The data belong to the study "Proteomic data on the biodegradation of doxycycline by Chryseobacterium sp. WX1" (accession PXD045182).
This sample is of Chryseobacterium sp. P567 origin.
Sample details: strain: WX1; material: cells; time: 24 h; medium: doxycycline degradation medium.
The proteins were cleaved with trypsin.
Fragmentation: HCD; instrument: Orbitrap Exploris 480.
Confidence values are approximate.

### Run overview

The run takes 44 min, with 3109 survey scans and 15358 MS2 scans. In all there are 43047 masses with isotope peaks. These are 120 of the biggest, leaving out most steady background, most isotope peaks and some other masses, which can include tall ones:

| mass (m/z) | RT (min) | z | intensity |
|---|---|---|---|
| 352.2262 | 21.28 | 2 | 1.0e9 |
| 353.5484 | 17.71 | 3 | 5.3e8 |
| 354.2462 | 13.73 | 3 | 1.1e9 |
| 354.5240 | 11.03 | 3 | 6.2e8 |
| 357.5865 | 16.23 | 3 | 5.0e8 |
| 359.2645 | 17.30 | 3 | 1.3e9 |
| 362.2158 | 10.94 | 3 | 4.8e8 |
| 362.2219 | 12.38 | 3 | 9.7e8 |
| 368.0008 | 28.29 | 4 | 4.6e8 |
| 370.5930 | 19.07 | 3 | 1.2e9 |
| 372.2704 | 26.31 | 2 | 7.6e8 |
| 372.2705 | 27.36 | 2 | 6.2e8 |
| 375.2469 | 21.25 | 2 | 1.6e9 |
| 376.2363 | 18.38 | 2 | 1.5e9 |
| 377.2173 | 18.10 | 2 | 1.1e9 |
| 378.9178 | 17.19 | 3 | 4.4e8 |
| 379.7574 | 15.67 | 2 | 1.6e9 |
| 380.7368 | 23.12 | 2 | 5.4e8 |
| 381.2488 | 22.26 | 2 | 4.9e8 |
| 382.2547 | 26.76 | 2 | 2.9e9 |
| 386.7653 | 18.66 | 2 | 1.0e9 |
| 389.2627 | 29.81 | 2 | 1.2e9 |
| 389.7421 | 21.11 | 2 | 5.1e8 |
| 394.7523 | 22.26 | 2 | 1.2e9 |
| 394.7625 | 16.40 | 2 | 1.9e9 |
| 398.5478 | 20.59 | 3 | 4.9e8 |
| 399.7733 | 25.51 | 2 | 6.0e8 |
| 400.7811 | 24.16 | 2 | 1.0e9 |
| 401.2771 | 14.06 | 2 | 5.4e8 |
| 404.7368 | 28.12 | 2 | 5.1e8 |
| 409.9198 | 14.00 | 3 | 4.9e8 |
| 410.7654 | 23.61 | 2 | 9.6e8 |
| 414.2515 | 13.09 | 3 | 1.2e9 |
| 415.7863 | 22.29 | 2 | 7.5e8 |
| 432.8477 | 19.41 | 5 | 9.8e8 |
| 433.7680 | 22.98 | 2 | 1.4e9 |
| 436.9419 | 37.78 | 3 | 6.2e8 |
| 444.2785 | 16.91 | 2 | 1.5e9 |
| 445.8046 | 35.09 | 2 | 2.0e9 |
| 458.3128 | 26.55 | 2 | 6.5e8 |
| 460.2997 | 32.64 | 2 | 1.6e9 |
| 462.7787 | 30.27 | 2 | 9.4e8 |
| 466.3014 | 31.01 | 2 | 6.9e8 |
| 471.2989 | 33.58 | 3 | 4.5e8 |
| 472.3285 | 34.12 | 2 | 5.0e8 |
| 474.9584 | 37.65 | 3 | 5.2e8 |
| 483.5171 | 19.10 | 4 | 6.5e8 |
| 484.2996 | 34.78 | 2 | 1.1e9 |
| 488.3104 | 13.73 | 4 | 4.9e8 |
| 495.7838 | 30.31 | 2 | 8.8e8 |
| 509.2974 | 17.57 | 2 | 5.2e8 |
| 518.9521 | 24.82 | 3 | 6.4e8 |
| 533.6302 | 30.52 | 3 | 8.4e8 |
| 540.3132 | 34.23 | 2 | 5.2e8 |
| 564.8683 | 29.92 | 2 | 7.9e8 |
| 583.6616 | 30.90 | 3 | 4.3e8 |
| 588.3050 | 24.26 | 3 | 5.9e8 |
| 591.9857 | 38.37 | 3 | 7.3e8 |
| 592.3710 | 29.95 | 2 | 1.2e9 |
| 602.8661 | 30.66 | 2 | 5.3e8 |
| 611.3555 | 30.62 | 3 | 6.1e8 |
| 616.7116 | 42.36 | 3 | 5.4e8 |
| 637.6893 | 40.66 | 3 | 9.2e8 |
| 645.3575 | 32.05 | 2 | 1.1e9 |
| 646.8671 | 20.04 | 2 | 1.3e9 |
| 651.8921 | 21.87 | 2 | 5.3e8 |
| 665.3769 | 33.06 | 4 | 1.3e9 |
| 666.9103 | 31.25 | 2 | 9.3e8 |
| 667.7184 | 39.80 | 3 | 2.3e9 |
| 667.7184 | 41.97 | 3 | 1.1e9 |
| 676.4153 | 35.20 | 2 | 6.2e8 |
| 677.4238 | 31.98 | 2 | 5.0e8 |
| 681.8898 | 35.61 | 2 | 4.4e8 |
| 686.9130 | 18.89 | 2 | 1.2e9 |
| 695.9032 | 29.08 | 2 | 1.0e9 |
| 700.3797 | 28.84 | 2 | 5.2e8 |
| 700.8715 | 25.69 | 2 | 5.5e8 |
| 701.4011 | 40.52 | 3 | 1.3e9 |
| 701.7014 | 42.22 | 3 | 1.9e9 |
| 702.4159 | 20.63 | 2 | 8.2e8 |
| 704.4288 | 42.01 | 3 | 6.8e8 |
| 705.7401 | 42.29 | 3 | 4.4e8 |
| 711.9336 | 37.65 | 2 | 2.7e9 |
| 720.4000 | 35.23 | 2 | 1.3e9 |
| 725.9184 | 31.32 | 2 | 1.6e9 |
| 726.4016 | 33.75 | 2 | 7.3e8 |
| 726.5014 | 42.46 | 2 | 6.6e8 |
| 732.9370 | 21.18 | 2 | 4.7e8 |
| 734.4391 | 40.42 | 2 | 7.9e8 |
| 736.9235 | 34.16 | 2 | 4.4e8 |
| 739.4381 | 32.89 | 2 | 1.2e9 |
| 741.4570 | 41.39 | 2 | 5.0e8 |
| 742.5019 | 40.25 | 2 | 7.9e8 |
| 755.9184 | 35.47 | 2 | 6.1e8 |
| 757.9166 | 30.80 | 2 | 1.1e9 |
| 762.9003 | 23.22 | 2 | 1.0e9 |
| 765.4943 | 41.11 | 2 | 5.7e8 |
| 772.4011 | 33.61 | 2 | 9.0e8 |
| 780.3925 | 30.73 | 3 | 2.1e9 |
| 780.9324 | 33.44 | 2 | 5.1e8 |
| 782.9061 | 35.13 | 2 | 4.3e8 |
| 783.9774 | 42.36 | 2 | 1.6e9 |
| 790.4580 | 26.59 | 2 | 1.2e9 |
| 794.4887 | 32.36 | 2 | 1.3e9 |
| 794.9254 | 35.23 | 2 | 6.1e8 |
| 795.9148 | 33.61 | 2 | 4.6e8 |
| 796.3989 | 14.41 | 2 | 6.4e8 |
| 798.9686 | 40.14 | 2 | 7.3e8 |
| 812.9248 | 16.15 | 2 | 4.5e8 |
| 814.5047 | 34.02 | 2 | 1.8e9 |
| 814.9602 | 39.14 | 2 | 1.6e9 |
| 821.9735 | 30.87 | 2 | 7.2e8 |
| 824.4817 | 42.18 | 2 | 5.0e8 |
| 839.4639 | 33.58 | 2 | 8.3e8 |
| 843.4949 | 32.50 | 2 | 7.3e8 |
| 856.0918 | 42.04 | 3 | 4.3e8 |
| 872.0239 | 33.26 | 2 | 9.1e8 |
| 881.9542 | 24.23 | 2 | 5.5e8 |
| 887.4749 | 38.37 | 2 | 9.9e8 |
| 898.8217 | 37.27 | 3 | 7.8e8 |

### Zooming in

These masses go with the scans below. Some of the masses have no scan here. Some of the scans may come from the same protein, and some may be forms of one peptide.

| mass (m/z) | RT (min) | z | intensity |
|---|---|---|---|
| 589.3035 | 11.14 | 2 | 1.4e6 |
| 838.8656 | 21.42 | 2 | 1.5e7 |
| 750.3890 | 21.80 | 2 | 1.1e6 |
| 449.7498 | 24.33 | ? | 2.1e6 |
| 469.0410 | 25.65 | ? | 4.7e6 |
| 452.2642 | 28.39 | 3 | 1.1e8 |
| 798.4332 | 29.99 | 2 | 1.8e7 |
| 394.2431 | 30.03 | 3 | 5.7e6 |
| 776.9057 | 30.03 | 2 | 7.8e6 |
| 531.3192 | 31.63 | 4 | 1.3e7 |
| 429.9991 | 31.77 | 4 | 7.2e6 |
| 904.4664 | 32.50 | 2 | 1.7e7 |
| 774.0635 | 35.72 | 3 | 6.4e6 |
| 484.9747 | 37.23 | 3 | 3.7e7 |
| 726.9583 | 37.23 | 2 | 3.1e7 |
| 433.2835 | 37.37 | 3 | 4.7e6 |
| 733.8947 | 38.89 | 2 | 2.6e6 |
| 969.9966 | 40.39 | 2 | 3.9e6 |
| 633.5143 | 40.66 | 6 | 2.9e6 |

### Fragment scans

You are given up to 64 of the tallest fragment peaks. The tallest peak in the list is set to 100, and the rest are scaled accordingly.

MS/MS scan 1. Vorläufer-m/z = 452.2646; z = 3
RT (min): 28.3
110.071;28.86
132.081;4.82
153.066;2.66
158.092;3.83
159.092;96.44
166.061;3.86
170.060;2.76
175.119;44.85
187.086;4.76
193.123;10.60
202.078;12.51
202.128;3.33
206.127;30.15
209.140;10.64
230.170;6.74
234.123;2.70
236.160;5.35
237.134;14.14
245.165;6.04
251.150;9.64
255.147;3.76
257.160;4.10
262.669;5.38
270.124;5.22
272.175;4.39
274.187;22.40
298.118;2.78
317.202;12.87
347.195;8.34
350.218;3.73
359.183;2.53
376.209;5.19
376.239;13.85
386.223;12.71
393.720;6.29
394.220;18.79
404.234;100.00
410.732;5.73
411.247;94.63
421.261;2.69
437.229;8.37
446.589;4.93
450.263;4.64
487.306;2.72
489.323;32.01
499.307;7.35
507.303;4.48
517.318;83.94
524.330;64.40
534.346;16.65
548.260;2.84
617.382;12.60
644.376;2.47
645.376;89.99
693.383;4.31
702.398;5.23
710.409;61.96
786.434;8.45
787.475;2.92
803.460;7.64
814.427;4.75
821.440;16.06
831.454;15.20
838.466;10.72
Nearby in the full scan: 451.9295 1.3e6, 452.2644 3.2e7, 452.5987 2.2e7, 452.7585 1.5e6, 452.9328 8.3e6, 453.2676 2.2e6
Top candidate: [+229.1629]-SSIQWIHVR (very high)
Protein: Ubiquinone-dependent pyruvate dehydrogenase (EU348_13655, A0A411DP70, Chryseobacterium indologenes)
Peak assignments: 404.234 is b2, 159.092 is immonium W, 411.247 is y3, 645.376 is b4, 517.318 is b3, 524.330 is y4, 710.409 is y5, 175.119 is y1, 489.323 is a3, 206.127 is y3^2, 110.071 is immonium H, 274.187 is y2, 394.220 is y3-NH3, 821.440 is y6-NH3, 831.454 is b5, 237.134 is int HV, 376.239 is a2, 317.202 is b1, 386.223 is b2-H2O, 617.382 is a4, 838.466 is y6, 209.140 is int HV-CO, 251.150 is int IH, 437.229 is int WIH, 347.195 is y5-NH3^2, 803.460 is a5, 499.307 is b3-H2O, 230.170 is cleaved tag, 262.669 is y4^2, 446.589 is parent-NH3^3, 814.427 is b5-NH3, 507.303 is y4-NH3, 693.383 is y5-NH3, 257.160 is y2-NH3, 158.092 is y1-NH3, 350.218 is int IHV

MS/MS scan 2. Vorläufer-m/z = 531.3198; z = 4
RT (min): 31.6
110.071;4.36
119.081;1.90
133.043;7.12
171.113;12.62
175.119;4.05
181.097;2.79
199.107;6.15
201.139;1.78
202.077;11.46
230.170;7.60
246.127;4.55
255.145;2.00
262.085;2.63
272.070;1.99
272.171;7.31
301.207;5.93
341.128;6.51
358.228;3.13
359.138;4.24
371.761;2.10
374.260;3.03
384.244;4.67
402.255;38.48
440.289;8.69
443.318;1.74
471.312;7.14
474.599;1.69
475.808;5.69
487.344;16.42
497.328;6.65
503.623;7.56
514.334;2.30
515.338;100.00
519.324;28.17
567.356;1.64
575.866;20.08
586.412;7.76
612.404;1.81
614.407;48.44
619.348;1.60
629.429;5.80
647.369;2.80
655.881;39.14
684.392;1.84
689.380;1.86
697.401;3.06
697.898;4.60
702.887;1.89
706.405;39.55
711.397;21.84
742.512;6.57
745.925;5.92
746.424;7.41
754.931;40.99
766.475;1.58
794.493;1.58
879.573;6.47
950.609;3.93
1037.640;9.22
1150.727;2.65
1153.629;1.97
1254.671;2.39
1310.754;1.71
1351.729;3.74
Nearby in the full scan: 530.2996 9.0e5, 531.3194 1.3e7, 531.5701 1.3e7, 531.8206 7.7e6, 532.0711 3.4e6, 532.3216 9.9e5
Top candidate: [+229.1629]-ATLVPTC[+57.0215]LSAHLK[+229.1629]PR (very high)
Protein: Imidazolonepropionase (SAMN05421785_102136, A0A1N7LCN8, Chryseobacterium gambrini)
Peak assignments: 515.338 is b3, 614.407 is b4, 754.931 is y11^2, 706.405 is y10^2, 655.881 is y9^2, 402.255 is b2, 519.324 is y7^2, 575.866 is y8^2, 487.344 is a3, 171.113 is int PT-CO, 1037.640 is y7, 440.289 is y5^2, 586.412 is a4, 230.170 is cleaved tag, 503.623 is y11^3, 746.424 is y11-NH3^2, 272.171 is y2, 133.043 is immonium C(cam), 497.328 is b3-H2O, 742.512 is y4, 341.128 is int PTC[+57.0215]-H2O, 879.573 is y5, 199.107 is int PT, 301.207 is b1, 745.925 is y11-H2O^2, 629.429 is y3, 475.808 is y6^2, 384.244 is y8^3, 697.898 is y10-NH3^2, 110.071 is immonium H, 359.138 is int PTC[+57.0215], 175.119 is y1, 950.609 is y6, 697.401 is y10-H2O^2, 374.260 is a2, 647.369 is y9-NH3^2, 181.097 is int PT-H2O, 1150.727 is y8, 262.085 is int TC[+57.0215], 371.761 is y4^2, 255.145 is y2-NH3, 612.404 is y3-NH3, 1310.754 is y9, 567.356 is y8-NH3^2, 794.493 is b6-H2O

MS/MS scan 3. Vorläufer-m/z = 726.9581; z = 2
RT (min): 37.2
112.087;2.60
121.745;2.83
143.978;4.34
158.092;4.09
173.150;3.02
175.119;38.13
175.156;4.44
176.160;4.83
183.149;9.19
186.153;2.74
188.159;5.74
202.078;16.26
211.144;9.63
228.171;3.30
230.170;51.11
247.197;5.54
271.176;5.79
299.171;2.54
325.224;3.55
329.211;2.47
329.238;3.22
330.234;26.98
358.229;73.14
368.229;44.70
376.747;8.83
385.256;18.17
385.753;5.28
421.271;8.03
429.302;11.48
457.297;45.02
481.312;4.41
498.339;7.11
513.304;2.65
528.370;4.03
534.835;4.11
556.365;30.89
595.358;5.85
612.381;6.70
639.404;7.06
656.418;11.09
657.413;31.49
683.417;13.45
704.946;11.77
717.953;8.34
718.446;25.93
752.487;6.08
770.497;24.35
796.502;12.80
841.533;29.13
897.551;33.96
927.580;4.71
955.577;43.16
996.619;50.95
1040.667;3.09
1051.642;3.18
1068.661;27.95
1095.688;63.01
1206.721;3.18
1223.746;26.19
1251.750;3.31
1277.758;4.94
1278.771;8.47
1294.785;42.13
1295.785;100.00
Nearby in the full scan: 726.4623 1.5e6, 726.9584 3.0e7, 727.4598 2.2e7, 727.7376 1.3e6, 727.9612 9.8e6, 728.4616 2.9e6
Top candidate: [+229.1629]-QVVTLANLPLR (very high)
Protein: Imidazolonepropionase (SAMN05421785_102136, A0A1N7LCN8, Chryseobacterium gambrini)
Peak assignments: 358.229 is b1, 1095.688 is y10, 230.170 is cleaved tag, 996.619 is y9, 457.297 is b2, 368.229 is y3-NH3, 955.577 is b7, 175.119 is y1, 897.551 is y8, 657.413 is b4, 556.365 is b3, 841.533 is b6, 1068.661 is b8, 330.234 is a1, 718.446 is parent-NH3^2, 770.497 is b5, 385.256 is y3, 683.417 is y6, 796.502 is y7, 429.302 is a2, 211.144 is int LP, 183.149 is int LP-CO, 717.953 is parent-H2O^2, 498.339 is y4, 639.404 is b4-H2O, 612.381 is y5, 752.487 is b5-H2O, 595.358 is y5-NH3, 271.176 is y2-NH3, 927.580 is a7, 481.312 is y4-NH3, 158.092 is y1-NH3, 528.370 is a3, 1051.642 is b8-NH3, 1040.667 is a8, 112.087 is immonium R-NH3, 299.171 is int LAN

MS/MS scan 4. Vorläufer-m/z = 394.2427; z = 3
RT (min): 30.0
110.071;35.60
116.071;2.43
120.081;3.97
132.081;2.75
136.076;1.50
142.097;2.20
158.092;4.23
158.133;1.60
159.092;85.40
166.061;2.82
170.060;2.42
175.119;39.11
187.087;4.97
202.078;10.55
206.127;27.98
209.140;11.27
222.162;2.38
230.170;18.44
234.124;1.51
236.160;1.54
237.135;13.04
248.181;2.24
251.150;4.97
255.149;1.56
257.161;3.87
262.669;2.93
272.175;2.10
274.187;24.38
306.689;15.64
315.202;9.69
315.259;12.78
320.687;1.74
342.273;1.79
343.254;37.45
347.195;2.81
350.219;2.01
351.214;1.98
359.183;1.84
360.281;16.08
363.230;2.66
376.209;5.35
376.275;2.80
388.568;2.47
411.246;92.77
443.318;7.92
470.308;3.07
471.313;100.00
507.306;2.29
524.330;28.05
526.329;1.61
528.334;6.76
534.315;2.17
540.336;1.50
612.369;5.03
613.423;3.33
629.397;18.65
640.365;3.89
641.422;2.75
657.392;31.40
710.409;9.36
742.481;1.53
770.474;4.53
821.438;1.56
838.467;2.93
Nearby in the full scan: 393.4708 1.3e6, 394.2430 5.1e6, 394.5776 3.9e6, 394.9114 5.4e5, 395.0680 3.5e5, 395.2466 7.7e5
Against scan 1, the neutral mass is about 174.07 Da lighter. Recurring here: scan 1's y1, y2, y3, y3^2, y4, y4^2, y5 and y6. Moved by the same mass: that scan's b3 to 343.254 (b1 here), b4 to 471.313 (b2 here), b5 to 657.392 (b3 here).
Top candidate: [+229.1629]-IQWIHVR (very high)
Protein: Ubiquinone-dependent pyruvate dehydrogenase (EU348_13655, A0A411DP70, Chryseobacterium indologenes)
Peak assignments: 471.313 is b2, 411.246 is y3, 159.092 is immonium W, 175.119 is y1, 343.254 is b1, 110.071 is immonium H, 657.392 is b3, 524.330 is y4, 206.127 is y3^2, 274.187 is y2, 629.397 is a3, 230.170 is cleaved tag, 237.135 is int HV, 315.259 is a1, 209.140 is int HV-CO, 710.409 is y5, 443.318 is a2, 251.150 is int IH, 770.474 is b4, 158.092 is y1-NH3, 640.365 is b3-NH3, 257.161 is y2-NH3, 262.669 is y4^2, 838.467 is y6, 347.195 is y5-NH3^2, 388.568 is parent-NH3^3, 507.306 is y4-NH3, 350.219 is int IHV, 821.438 is y6-NH3, 742.481 is a4

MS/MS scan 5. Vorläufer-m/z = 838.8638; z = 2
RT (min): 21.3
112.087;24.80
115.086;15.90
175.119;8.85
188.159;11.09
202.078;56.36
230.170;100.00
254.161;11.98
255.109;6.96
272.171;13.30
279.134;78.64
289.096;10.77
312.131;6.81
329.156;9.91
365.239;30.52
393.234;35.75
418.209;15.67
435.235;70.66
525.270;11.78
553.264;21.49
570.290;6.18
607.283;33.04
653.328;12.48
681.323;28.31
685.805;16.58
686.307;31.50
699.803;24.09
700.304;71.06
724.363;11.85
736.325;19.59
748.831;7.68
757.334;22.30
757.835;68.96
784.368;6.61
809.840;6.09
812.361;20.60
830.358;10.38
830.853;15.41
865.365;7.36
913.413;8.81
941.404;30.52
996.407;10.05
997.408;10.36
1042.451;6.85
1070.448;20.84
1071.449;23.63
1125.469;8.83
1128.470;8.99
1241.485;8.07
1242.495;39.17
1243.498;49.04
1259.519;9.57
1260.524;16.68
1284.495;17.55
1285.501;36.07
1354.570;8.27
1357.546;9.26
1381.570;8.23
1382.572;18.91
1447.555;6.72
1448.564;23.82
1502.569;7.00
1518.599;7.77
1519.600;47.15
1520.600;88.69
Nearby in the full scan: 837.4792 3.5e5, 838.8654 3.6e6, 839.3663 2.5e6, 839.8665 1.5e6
Top candidate: [+229.1629]-YC[+57.0215]QMEEGDRPY (very high)
Protein: Fructose-1,6-bisphosphatase class 1 (fbp, A0A1Z3W3B3, Chryseobacterium indologenes)
Peak assignments: 230.170 is cleaved tag, 279.134 is y2, 435.235 is y3, 1243.498 is b8+i, 1242.495 is b8, 393.234 is b1, 607.283 is y5, 365.239 is a1, 941.404 is b5, 681.323 is b3, 112.087 is immonium R-NH3, 699.803 is b9^2, 1071.449 is b6+i, 553.264 is b2, 1070.448 is b6, 812.361 is b4, 736.325 is y6, 1284.495 is y10, 418.209 is y3-NH3, 830.853 is parent-NH3^2+i, 653.328 is a3, 525.270 is a2, 830.358 is parent-NH3^2, 997.408 is y8+i, 996.407 is y8, 329.156 is int GDR, 913.413 is a5, 1381.570 is b9-NH3, 865.365 is y7, 1042.451 is a6, 784.368 is a4

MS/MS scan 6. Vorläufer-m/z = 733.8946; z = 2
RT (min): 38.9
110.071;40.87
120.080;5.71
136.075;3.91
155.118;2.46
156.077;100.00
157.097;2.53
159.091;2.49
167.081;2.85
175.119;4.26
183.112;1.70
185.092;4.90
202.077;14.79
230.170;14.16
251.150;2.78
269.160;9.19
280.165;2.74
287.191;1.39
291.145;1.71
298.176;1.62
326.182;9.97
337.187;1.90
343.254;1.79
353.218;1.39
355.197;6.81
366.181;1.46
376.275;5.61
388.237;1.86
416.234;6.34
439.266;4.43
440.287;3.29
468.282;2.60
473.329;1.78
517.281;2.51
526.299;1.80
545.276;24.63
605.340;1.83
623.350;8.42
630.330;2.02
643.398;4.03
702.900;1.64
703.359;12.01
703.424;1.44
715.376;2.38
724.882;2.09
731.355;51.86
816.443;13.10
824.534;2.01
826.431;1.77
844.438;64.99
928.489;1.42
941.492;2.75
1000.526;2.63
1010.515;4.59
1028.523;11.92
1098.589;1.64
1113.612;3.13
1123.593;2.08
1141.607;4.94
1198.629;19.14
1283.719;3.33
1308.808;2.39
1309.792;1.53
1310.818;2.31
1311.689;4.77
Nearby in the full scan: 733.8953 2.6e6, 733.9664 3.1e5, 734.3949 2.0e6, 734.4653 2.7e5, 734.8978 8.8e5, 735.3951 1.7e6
Top candidate: [+229.1629]-GEEWLPSLGLH (very high)
Protein: Glutamate--tRNA ligase (gltX, A0AAD1DV95, Chryseobacterium indologenes)
Peak assignments: 156.077 is y1, 844.438 is b5, 731.355 is b4, 110.071 is immonium H, 545.276 is b3, 1198.629 is b9, 230.170 is cleaved tag, 816.443 is a5, 703.359 is a4, 1028.523 is b7, 326.182 is y3, 269.160 is y2, 623.350 is y6, 355.197 is int PSLG, 416.234 is b2, 1141.607 is b8, 185.092 is int PS, 1010.515 is b7-H2O, 439.266 is y4, 1113.612 is a8, 167.081 is int PS-H2O, 251.150 is y2-H2O, 941.492 is b6, 280.165 is int LPS-H2O, 1000.526 is a7, 468.282 is int PSLGL, 157.097 is int PS-CO, 517.281 is a3, 159.091 is immonium W, 724.882 is parent-H2O^2, 1123.593 is b8-H2O, 388.237 is a2, 605.340 is y6-H2O, 526.299 is y5, 826.431 is b5-H2O, 298.176 is int LPS, 287.191 is b1

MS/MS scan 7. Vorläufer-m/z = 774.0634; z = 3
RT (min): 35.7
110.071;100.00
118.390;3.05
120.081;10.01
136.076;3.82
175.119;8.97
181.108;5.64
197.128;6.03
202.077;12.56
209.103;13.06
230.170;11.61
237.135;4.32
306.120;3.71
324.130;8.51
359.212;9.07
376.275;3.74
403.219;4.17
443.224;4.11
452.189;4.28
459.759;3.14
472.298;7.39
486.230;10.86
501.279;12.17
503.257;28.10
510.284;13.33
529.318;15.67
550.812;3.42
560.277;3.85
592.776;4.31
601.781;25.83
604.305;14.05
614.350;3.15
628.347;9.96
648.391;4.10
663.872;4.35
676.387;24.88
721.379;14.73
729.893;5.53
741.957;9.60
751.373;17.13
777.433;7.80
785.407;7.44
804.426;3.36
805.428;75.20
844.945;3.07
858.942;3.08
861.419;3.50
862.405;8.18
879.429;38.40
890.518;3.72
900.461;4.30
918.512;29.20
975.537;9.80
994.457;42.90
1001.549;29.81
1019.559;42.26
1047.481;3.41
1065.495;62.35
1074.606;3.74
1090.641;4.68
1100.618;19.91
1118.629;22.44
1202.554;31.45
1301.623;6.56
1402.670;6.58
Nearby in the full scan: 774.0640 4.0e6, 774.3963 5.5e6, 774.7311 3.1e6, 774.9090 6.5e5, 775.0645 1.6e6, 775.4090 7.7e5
Top candidate: [+229.1629]-ELGFEITVHADQFTPGSSR (very high)
Protein: Imidazolonepropionase (SAMN05421785_102136, A0A1N7LCN8, Chryseobacterium gambrini)
Peak assignments: 110.071 is immonium H, 805.428 is b5, 1065.495 is y10, 994.457 is y9, 1019.559 is b7, 879.429 is y8, 1202.554 is y11, 1001.549 is b7-H2O, 918.512 is b6, 503.257 is y5, 601.781 is y11^2, 676.387 is b4, 1118.629 is b8, 1100.618 is b8-H2O, 751.373 is y7, 529.318 is b3, 721.379 is b11^2, 604.305 is y6, 209.103 is int HA, 230.170 is cleaved tag, 486.230 is y5-NH3, 120.081 is immonium F, 628.347 is b9^2, 359.212 is b1, 175.119 is y1, 324.130 is int HAD, 862.405 is y8-NH3, 777.433 is a5, 785.407 is b12^2, 472.298 is b2, 1402.670 is y13, 1301.623 is y12, 181.108 is int HA-CO, 1090.641 is a8, 663.872 is b10^2, 237.135 is int VH, 592.776 is y11-H2O^2, 900.461 is b14-H2O^2, 452.189 is int HADQ, 648.391 is a4, 890.518 is a6, 861.419 is y8-H2O, 1047.481 is y10-H2O, 858.942 is b13^2

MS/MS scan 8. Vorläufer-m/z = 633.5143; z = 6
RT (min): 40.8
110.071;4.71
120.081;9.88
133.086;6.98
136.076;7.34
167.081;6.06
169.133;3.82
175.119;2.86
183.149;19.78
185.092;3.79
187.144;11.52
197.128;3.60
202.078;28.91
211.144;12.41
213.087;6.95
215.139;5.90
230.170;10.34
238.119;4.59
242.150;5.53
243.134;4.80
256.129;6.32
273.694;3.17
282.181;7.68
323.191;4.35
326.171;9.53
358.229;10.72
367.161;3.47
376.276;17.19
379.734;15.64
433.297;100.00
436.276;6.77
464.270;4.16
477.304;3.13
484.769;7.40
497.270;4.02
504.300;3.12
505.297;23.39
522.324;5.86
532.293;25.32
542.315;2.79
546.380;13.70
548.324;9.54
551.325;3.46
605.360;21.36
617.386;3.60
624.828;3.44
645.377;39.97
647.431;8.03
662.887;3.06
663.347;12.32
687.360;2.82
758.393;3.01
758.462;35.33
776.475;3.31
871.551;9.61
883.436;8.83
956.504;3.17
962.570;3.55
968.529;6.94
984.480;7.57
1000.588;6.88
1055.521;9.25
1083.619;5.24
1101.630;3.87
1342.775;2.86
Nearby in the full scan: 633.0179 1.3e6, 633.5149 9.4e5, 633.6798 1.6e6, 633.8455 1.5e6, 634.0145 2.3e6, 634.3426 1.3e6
Top candidate: unknown

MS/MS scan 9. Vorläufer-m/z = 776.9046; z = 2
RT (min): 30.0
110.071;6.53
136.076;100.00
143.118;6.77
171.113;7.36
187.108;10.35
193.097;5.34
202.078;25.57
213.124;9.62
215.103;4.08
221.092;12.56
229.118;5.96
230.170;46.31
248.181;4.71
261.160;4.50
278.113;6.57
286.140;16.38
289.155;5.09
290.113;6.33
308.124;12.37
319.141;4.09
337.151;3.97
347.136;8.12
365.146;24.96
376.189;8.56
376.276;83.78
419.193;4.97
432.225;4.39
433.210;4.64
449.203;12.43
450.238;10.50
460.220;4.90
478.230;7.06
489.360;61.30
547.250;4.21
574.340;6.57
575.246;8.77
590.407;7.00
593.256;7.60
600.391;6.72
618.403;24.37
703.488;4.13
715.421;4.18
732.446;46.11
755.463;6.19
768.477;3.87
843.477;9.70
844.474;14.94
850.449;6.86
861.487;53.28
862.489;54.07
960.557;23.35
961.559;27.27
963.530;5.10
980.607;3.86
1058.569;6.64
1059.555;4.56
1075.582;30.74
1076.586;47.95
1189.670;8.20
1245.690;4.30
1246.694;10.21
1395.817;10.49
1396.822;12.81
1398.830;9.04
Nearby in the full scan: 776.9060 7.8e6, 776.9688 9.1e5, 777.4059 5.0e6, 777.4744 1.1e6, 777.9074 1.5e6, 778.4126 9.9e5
Top candidate: SGYGLDVENELK[+229.1629] (very high)
Protein: a variant or close relative of Imidazolonepropionase (SAMN05421785_102136, A0A1N7LCN8, Chryseobacterium gambrini)
Peak assignments: 136.076 is immonium Y, 376.276 is y1, 489.360 is y2, 862.489 is y5+i, 861.487 is y5, 230.170 is cleaved tag, 732.446 is y4, 1075.582 is y7, 961.559 is y6+i, 365.146 is b4, 618.403 is y3, 960.557 is y6, 286.140 is int GLD, 221.092 is int GY, 449.203 is int YGLD, 308.124 is b3, 450.238 is a5, 187.108 is int DV-CO, 843.477 is y5-H2O, 575.246 is b6-H2O, 347.136 is b4-H2O, 593.256 is b6, 171.113 is int GL, 478.230 is b5, 143.118 is int GL-CO, 600.391 is y3-H2O, 278.113 is int GYG, 290.113 is b3-H2O, 229.118 is int LD, 193.097 is int GY-CO, 460.220 is b5-H2O, 1245.690 is y9, 715.421 is y4-NH3, 215.103 is int DV, 337.151 is a4

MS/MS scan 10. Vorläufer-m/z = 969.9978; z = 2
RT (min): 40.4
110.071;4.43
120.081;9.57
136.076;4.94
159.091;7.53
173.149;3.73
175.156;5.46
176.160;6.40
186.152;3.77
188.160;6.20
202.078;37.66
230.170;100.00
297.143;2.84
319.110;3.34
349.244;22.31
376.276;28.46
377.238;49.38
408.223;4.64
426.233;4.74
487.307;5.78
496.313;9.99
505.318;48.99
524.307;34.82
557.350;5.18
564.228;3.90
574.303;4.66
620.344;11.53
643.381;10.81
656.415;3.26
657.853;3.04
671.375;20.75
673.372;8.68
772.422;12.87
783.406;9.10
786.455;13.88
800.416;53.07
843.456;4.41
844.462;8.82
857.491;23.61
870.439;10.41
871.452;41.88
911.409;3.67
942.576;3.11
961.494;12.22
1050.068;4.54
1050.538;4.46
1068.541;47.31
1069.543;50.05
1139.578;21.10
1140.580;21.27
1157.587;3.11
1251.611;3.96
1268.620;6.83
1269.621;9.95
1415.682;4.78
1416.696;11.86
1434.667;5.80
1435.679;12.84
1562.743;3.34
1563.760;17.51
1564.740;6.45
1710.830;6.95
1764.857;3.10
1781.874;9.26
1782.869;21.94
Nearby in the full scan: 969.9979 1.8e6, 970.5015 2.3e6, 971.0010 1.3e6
Top candidate: [+229.1629]-FFFEAPTSYDEK[+229.1629] (very high)
Protein: Glutamate--tRNA ligase (gltX, A0AAD1DV95, Chryseobacterium indologenes)
Peak assignments: 230.170 is cleaved tag, 800.416 is b4, 1069.543 is y7+i, 377.238 is b1, 505.318 is y2, 1068.541 is y7, 871.452 is b5, 524.307 is b2, 376.276 is y1, 349.244 is a1, 1140.580 is y8+i, 1139.578 is y8, 671.375 is b3, 772.422 is a4, 620.344 is y3, 643.381 is a3, 870.439 is y5, 496.313 is a2, 1269.621 is y9+i, 120.081 is immonium F, 783.406 is y4, 1268.620 is y9, 1434.667 is b10, 487.307 is y2-H2O, 136.076 is immonium Y, 1415.682 is y10, 1050.538 is y7-H2O, 843.456 is a5, 564.228 is int PTSYD, 1562.743 is y11

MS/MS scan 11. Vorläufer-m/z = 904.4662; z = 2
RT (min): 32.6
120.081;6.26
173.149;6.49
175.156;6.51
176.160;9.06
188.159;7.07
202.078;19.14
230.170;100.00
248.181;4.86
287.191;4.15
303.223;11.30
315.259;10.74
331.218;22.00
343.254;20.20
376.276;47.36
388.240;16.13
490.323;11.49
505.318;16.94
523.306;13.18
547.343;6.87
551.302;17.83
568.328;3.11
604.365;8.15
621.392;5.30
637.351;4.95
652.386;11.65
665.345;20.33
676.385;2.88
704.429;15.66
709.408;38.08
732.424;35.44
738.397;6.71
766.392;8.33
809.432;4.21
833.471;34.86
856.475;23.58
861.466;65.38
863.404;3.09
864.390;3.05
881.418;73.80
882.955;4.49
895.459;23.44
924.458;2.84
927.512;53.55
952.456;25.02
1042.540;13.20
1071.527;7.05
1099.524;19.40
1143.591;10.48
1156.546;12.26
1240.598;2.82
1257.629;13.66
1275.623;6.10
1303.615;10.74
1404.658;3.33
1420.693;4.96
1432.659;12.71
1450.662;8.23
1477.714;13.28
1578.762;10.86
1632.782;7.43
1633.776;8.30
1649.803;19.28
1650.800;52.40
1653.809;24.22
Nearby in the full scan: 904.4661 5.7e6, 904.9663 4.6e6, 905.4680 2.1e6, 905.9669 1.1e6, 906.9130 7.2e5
Top candidate: [+229.1629]-TGYNTDAFGFEK[+229.1629] (very high)
Protein: Shikimate dehydrogenase (EU348_14250, A0A411DPQ1, Chryseobacterium indologenes)
Peak assignments: 230.170 is cleaved tag, 881.418 is b6, 927.512 is y6, 376.276 is y1, 709.408 is y4, 952.456 is b7, 856.475 is y5, 895.459 is parent-H2O^2, 331.218 is b1, 665.345 is b4, 1099.524 is b8, 551.302 is b3, 505.318 is y2, 388.240 is b2, 1257.629 is y9, 1477.714 is y11, 1042.540 is y7, 523.306 is a3, 1432.659 is b11, 1156.546 is b9, 652.386 is y3, 303.223 is a1, 1303.615 is b10, 1143.591 is y8, 766.392 is b5, 1071.527 is a8, 738.397 is a5, 120.081 is immonium F, 1275.623 is a10, 1420.693 is y10, 637.351 is a4, 1404.658 is a11, 863.404 is b6-H2O, 864.390 is b6-NH3, 924.458 is a7, 1240.598 is y9-NH3

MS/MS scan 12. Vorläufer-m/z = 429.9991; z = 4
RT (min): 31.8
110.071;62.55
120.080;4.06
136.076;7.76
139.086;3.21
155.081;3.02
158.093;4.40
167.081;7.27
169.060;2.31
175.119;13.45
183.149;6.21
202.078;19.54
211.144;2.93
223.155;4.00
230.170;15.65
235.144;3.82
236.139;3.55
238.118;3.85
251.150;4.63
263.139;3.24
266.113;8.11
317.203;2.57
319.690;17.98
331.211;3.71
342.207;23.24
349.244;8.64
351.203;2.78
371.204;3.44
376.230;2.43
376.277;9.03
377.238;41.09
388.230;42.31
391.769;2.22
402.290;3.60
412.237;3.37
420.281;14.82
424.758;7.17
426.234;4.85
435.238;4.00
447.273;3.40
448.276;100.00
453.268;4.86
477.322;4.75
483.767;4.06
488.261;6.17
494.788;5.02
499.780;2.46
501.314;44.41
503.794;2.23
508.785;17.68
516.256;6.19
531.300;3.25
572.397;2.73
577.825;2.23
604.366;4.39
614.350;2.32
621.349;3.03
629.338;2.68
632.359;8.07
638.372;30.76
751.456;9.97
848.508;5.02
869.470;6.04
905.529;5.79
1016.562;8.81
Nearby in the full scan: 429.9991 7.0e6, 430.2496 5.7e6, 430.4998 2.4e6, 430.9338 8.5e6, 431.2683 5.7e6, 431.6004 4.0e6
Top candidate: [+229.1629]-FAPSPT[-18.0106]GPLHLGGVR (high)
Protein: Glutamate--tRNA ligase (gltX, A0AAD1DV95, Chryseobacterium indologenes)
Peak assignments: 448.276 is b2, 110.071 is immonium H, 501.314 is y5, 388.230 is y4, 377.238 is b1, 638.372 is y6, 319.690 is y6^2, 230.170 is cleaved tag, 420.281 is a2, 175.119 is y1, 751.456 is y7, 349.244 is a1, 632.359 is b4, 424.758 is y8^2, 183.149 is int PL-CO, 869.470 is b7, 905.529 is y9, 494.788 is y10^2, 848.508 is y8, 453.268 is y9^2, 251.150 is int LH, 158.093 is y1-NH3, 604.366 is a4, 120.080 is immonium F, 223.155 is int LH-CO, 238.118 is int PT[-18.0106]G, 331.211 is y3, 371.204 is y4-NH3, 621.349 is y6-NH3, 155.081 is int GP, 211.144 is int PL, 351.203 is int T[-18.0106]GPL, 376.230 is y7^2, 614.350 is b4-H2O, 577.825 is y12-H2O^2

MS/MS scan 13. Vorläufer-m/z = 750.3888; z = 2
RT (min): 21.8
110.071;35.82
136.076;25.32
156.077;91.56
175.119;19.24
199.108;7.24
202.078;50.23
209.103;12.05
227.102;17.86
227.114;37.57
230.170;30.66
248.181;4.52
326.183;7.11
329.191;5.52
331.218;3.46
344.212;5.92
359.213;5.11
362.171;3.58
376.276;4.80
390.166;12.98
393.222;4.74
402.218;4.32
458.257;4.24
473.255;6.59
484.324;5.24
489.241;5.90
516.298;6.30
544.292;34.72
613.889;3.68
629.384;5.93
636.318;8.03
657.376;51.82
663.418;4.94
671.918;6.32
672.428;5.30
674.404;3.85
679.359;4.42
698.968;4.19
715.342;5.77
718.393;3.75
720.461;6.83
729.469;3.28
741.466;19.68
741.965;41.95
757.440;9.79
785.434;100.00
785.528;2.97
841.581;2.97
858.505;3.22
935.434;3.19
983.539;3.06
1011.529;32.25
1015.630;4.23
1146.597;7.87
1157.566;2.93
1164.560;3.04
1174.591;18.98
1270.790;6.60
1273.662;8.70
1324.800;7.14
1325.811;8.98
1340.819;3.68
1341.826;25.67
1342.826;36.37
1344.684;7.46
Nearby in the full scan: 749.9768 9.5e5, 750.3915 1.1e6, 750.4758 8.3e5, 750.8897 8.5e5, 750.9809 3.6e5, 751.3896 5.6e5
Top candidate: [+229.1629]-ENAIQPEYVAH (very high)
Protein: Ubiquinone-dependent pyruvate dehydrogenase (EU348_13655, A0A411DP70, Chryseobacterium indologenes)
Peak assignments: 785.434 is b5, 156.077 is y1, 657.376 is b4, 227.114 is y2, 110.071 is immonium H, 544.292 is b3, 1011.529 is b7, 230.170 is cleaved tag, 136.076 is immonium Y, 1174.591 is b8, 227.102 is int PE, 390.166 is int PEY, 209.103 is y2-H2O, 757.440 is a5, 1273.662 is b9, 1146.597 is a8, 199.108 is int PE-CO, 326.183 is y3, 473.255 is b2, 516.298 is a3, 629.384 is a4, 489.241 is y4, 715.342 is y6, 359.213 is b1, 331.218 is a1, 983.539 is a7, 1157.566 is b8-NH3

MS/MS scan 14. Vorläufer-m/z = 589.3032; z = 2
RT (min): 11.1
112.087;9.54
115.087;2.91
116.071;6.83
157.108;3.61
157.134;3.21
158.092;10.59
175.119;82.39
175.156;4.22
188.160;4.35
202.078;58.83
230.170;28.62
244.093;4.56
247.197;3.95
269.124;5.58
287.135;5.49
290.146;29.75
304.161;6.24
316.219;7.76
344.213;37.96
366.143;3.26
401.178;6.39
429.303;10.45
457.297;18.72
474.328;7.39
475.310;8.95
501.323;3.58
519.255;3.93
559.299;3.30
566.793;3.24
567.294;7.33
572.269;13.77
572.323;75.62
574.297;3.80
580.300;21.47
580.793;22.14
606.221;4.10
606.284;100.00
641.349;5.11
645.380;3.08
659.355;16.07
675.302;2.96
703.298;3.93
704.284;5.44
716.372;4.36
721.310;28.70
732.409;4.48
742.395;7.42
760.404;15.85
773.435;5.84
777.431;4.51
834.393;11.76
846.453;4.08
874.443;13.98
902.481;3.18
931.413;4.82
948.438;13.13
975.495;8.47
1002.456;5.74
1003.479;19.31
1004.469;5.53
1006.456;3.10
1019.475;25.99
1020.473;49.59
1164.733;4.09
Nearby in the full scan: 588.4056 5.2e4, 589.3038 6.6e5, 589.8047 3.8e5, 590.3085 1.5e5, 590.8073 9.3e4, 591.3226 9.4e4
Top candidate: [+229.1629]-NIN[+0.9840]STNER (very high)
Protein: 6-phosphofructokinase (AOB46_05370, A0A0N0ZZB5, Chryseobacterium indologenes)
Peak assignments: 606.284 is y5, 175.119 is y1, 572.323 is b3, 344.213 is b1, 721.310 is y6, 230.170 is cleaved tag, 580.793 is parent-NH3^2, 580.300 is parent-H2O^2, 457.297 is b2, 659.355 is b4, 760.404 is b5, 874.443 is b6, 834.393 is y7, 158.092 is y1-NH3, 429.303 is a2, 112.087 is immonium R-NH3, 316.219 is a1, 742.395 is b5-H2O, 401.178 is y3-NH3, 304.161 is y2, 287.135 is y2-NH3, 704.284 is y6-NH3, 641.349 is b4-H2O, 244.093 is int NE, 732.409 is a5, 846.453 is a6, 519.255 is y4, 703.298 is y6-H2O, 157.108 is y1-H2O

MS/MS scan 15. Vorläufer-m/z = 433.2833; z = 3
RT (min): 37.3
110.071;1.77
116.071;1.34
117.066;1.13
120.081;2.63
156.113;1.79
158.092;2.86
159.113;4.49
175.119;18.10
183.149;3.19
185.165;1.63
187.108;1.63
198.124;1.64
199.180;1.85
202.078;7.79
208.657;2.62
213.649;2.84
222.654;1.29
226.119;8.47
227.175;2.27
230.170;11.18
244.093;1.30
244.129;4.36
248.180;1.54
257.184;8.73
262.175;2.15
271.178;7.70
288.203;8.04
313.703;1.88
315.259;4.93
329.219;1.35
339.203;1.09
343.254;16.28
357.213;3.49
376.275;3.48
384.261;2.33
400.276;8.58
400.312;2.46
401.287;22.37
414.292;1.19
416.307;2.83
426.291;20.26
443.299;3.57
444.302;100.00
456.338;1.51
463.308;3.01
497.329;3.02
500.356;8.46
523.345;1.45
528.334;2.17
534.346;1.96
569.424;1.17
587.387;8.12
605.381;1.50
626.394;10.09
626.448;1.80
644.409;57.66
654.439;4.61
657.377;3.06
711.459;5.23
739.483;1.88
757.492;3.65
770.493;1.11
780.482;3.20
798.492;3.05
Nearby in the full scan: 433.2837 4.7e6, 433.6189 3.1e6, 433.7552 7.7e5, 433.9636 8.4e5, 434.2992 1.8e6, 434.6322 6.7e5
Top candidate: [+229.1629]-ITPIGSVILR (very high)
Protein: YaiO family outer membrane beta-barrel protein (yaiO, A0A411DL75, Chryseobacterium indologenes)
Peak assignments: 444.302 is b2, 644.409 is y6, 401.287 is y3, 426.291 is b2-H2O, 175.119 is y1, 343.254 is b1, 230.170 is cleaved tag, 626.394 is y6-H2O, 226.119 is int GSV-H2O, 500.356 is y4, 587.387 is y5, 288.203 is y2, 271.178 is y2-NH3, 711.459 is b5, 315.259 is a1, 654.439 is b4, 159.113 is int SV-CO, 244.129 is int GSV, 757.492 is y7, 357.213 is int IGSV, 780.482 is b6-H2O, 798.492 is b6, 158.092 is y1-NH3, 416.307 is a2, 384.261 is y3-NH3, 227.175 is int IL, 313.703 is y6-H2O^2, 739.483 is y7-H2O, 199.180 is int IL-CO, 626.448 is a4, 187.108 is int SV, 523.345 is b3-H2O, 770.493 is a6

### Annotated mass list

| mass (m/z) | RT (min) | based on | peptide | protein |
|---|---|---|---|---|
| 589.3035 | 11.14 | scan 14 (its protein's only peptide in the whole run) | [+229.1629]-NIN[+0.9840]STNER | 6-phosphofructokinase (A0A0N0ZZB5) (rests on one peptide) |
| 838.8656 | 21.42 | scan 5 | [+229.1629]-YC[+57.0215]QMEEGDRPY | fbp |
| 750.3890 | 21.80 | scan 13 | [+229.1629]-ENAIQPEYVAH | Ubiquinone-dependent pyruvate dehydrogenase (A0A411DP70) |
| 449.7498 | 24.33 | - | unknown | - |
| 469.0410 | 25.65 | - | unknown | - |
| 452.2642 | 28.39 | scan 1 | [+229.1629]-SSIQWIHVR | Ubiquinone-dependent pyruvate dehydrogenase (A0A411DP70) |
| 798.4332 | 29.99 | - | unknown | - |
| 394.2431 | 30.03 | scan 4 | [+229.1629]-IQWIHVR | Ubiquinone-dependent pyruvate dehydrogenase (A0A411DP70) |
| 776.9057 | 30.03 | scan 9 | SGYGLDVENELK[+229.1629] | a variant or close relative of Imidazolonepropionase (A0A1N7LCN8) |
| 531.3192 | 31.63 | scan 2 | [+229.1629]-ATLVPTC[+57.0215]LSAHLK[+229.1629]PR | Imidazolonepropionase (A0A1N7LCN8) |
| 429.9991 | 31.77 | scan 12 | [+229.1629]-FAPSPT[-18.0106]GPLHLGGVR | gltX |
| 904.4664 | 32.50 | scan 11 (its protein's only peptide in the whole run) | [+229.1629]-TGYNTDAFGFEK[+229.1629] | Shikimate dehydrogenase (A0A411DPQ1) (rests on one peptide) |
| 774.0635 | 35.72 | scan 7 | [+229.1629]-ELGFEITVHADQFTPGSSR | Imidazolonepropionase (A0A1N7LCN8) |
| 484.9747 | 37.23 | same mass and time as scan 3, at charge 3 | [+229.1629]-QVVTLANLPLR | Imidazolonepropionase (A0A1N7LCN8) |
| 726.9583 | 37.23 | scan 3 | [+229.1629]-QVVTLANLPLR | Imidazolonepropionase (A0A1N7LCN8) |
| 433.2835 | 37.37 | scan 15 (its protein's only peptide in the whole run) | [+229.1629]-ITPIGSVILR | yaiO (rests on one peptide) |
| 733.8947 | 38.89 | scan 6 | [+229.1629]-GEEWLPSLGLH | gltX |
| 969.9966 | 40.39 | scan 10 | [+229.1629]-FFFEAPTSYDEK[+229.1629] | gltX |
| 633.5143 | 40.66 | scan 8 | unknown | - |

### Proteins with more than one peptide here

- Scans 1, 4 and 13: 3 peptides of Ubiquinone-dependent pyruvate dehydrogenase (EU348_13655, A0A411DP70, Chryseobacterium indologenes). These scans cover residues 39-47 and 354-364 of its 577 residues.
- Scans 2, 3, 7 and 9: 4 peptides of Imidazolonepropionase (SAMN05421785_102136, A0A1N7LCN8, Chryseobacterium gambrini) or of its close relatives.
- Scans 6, 10 and 12: 3 peptides of Glutamate--tRNA ligase (gltX, A0AAD1DV95, Chryseobacterium indologenes). These scans cover residues 8-22, 221-231 and 401-412 of its 502 residues.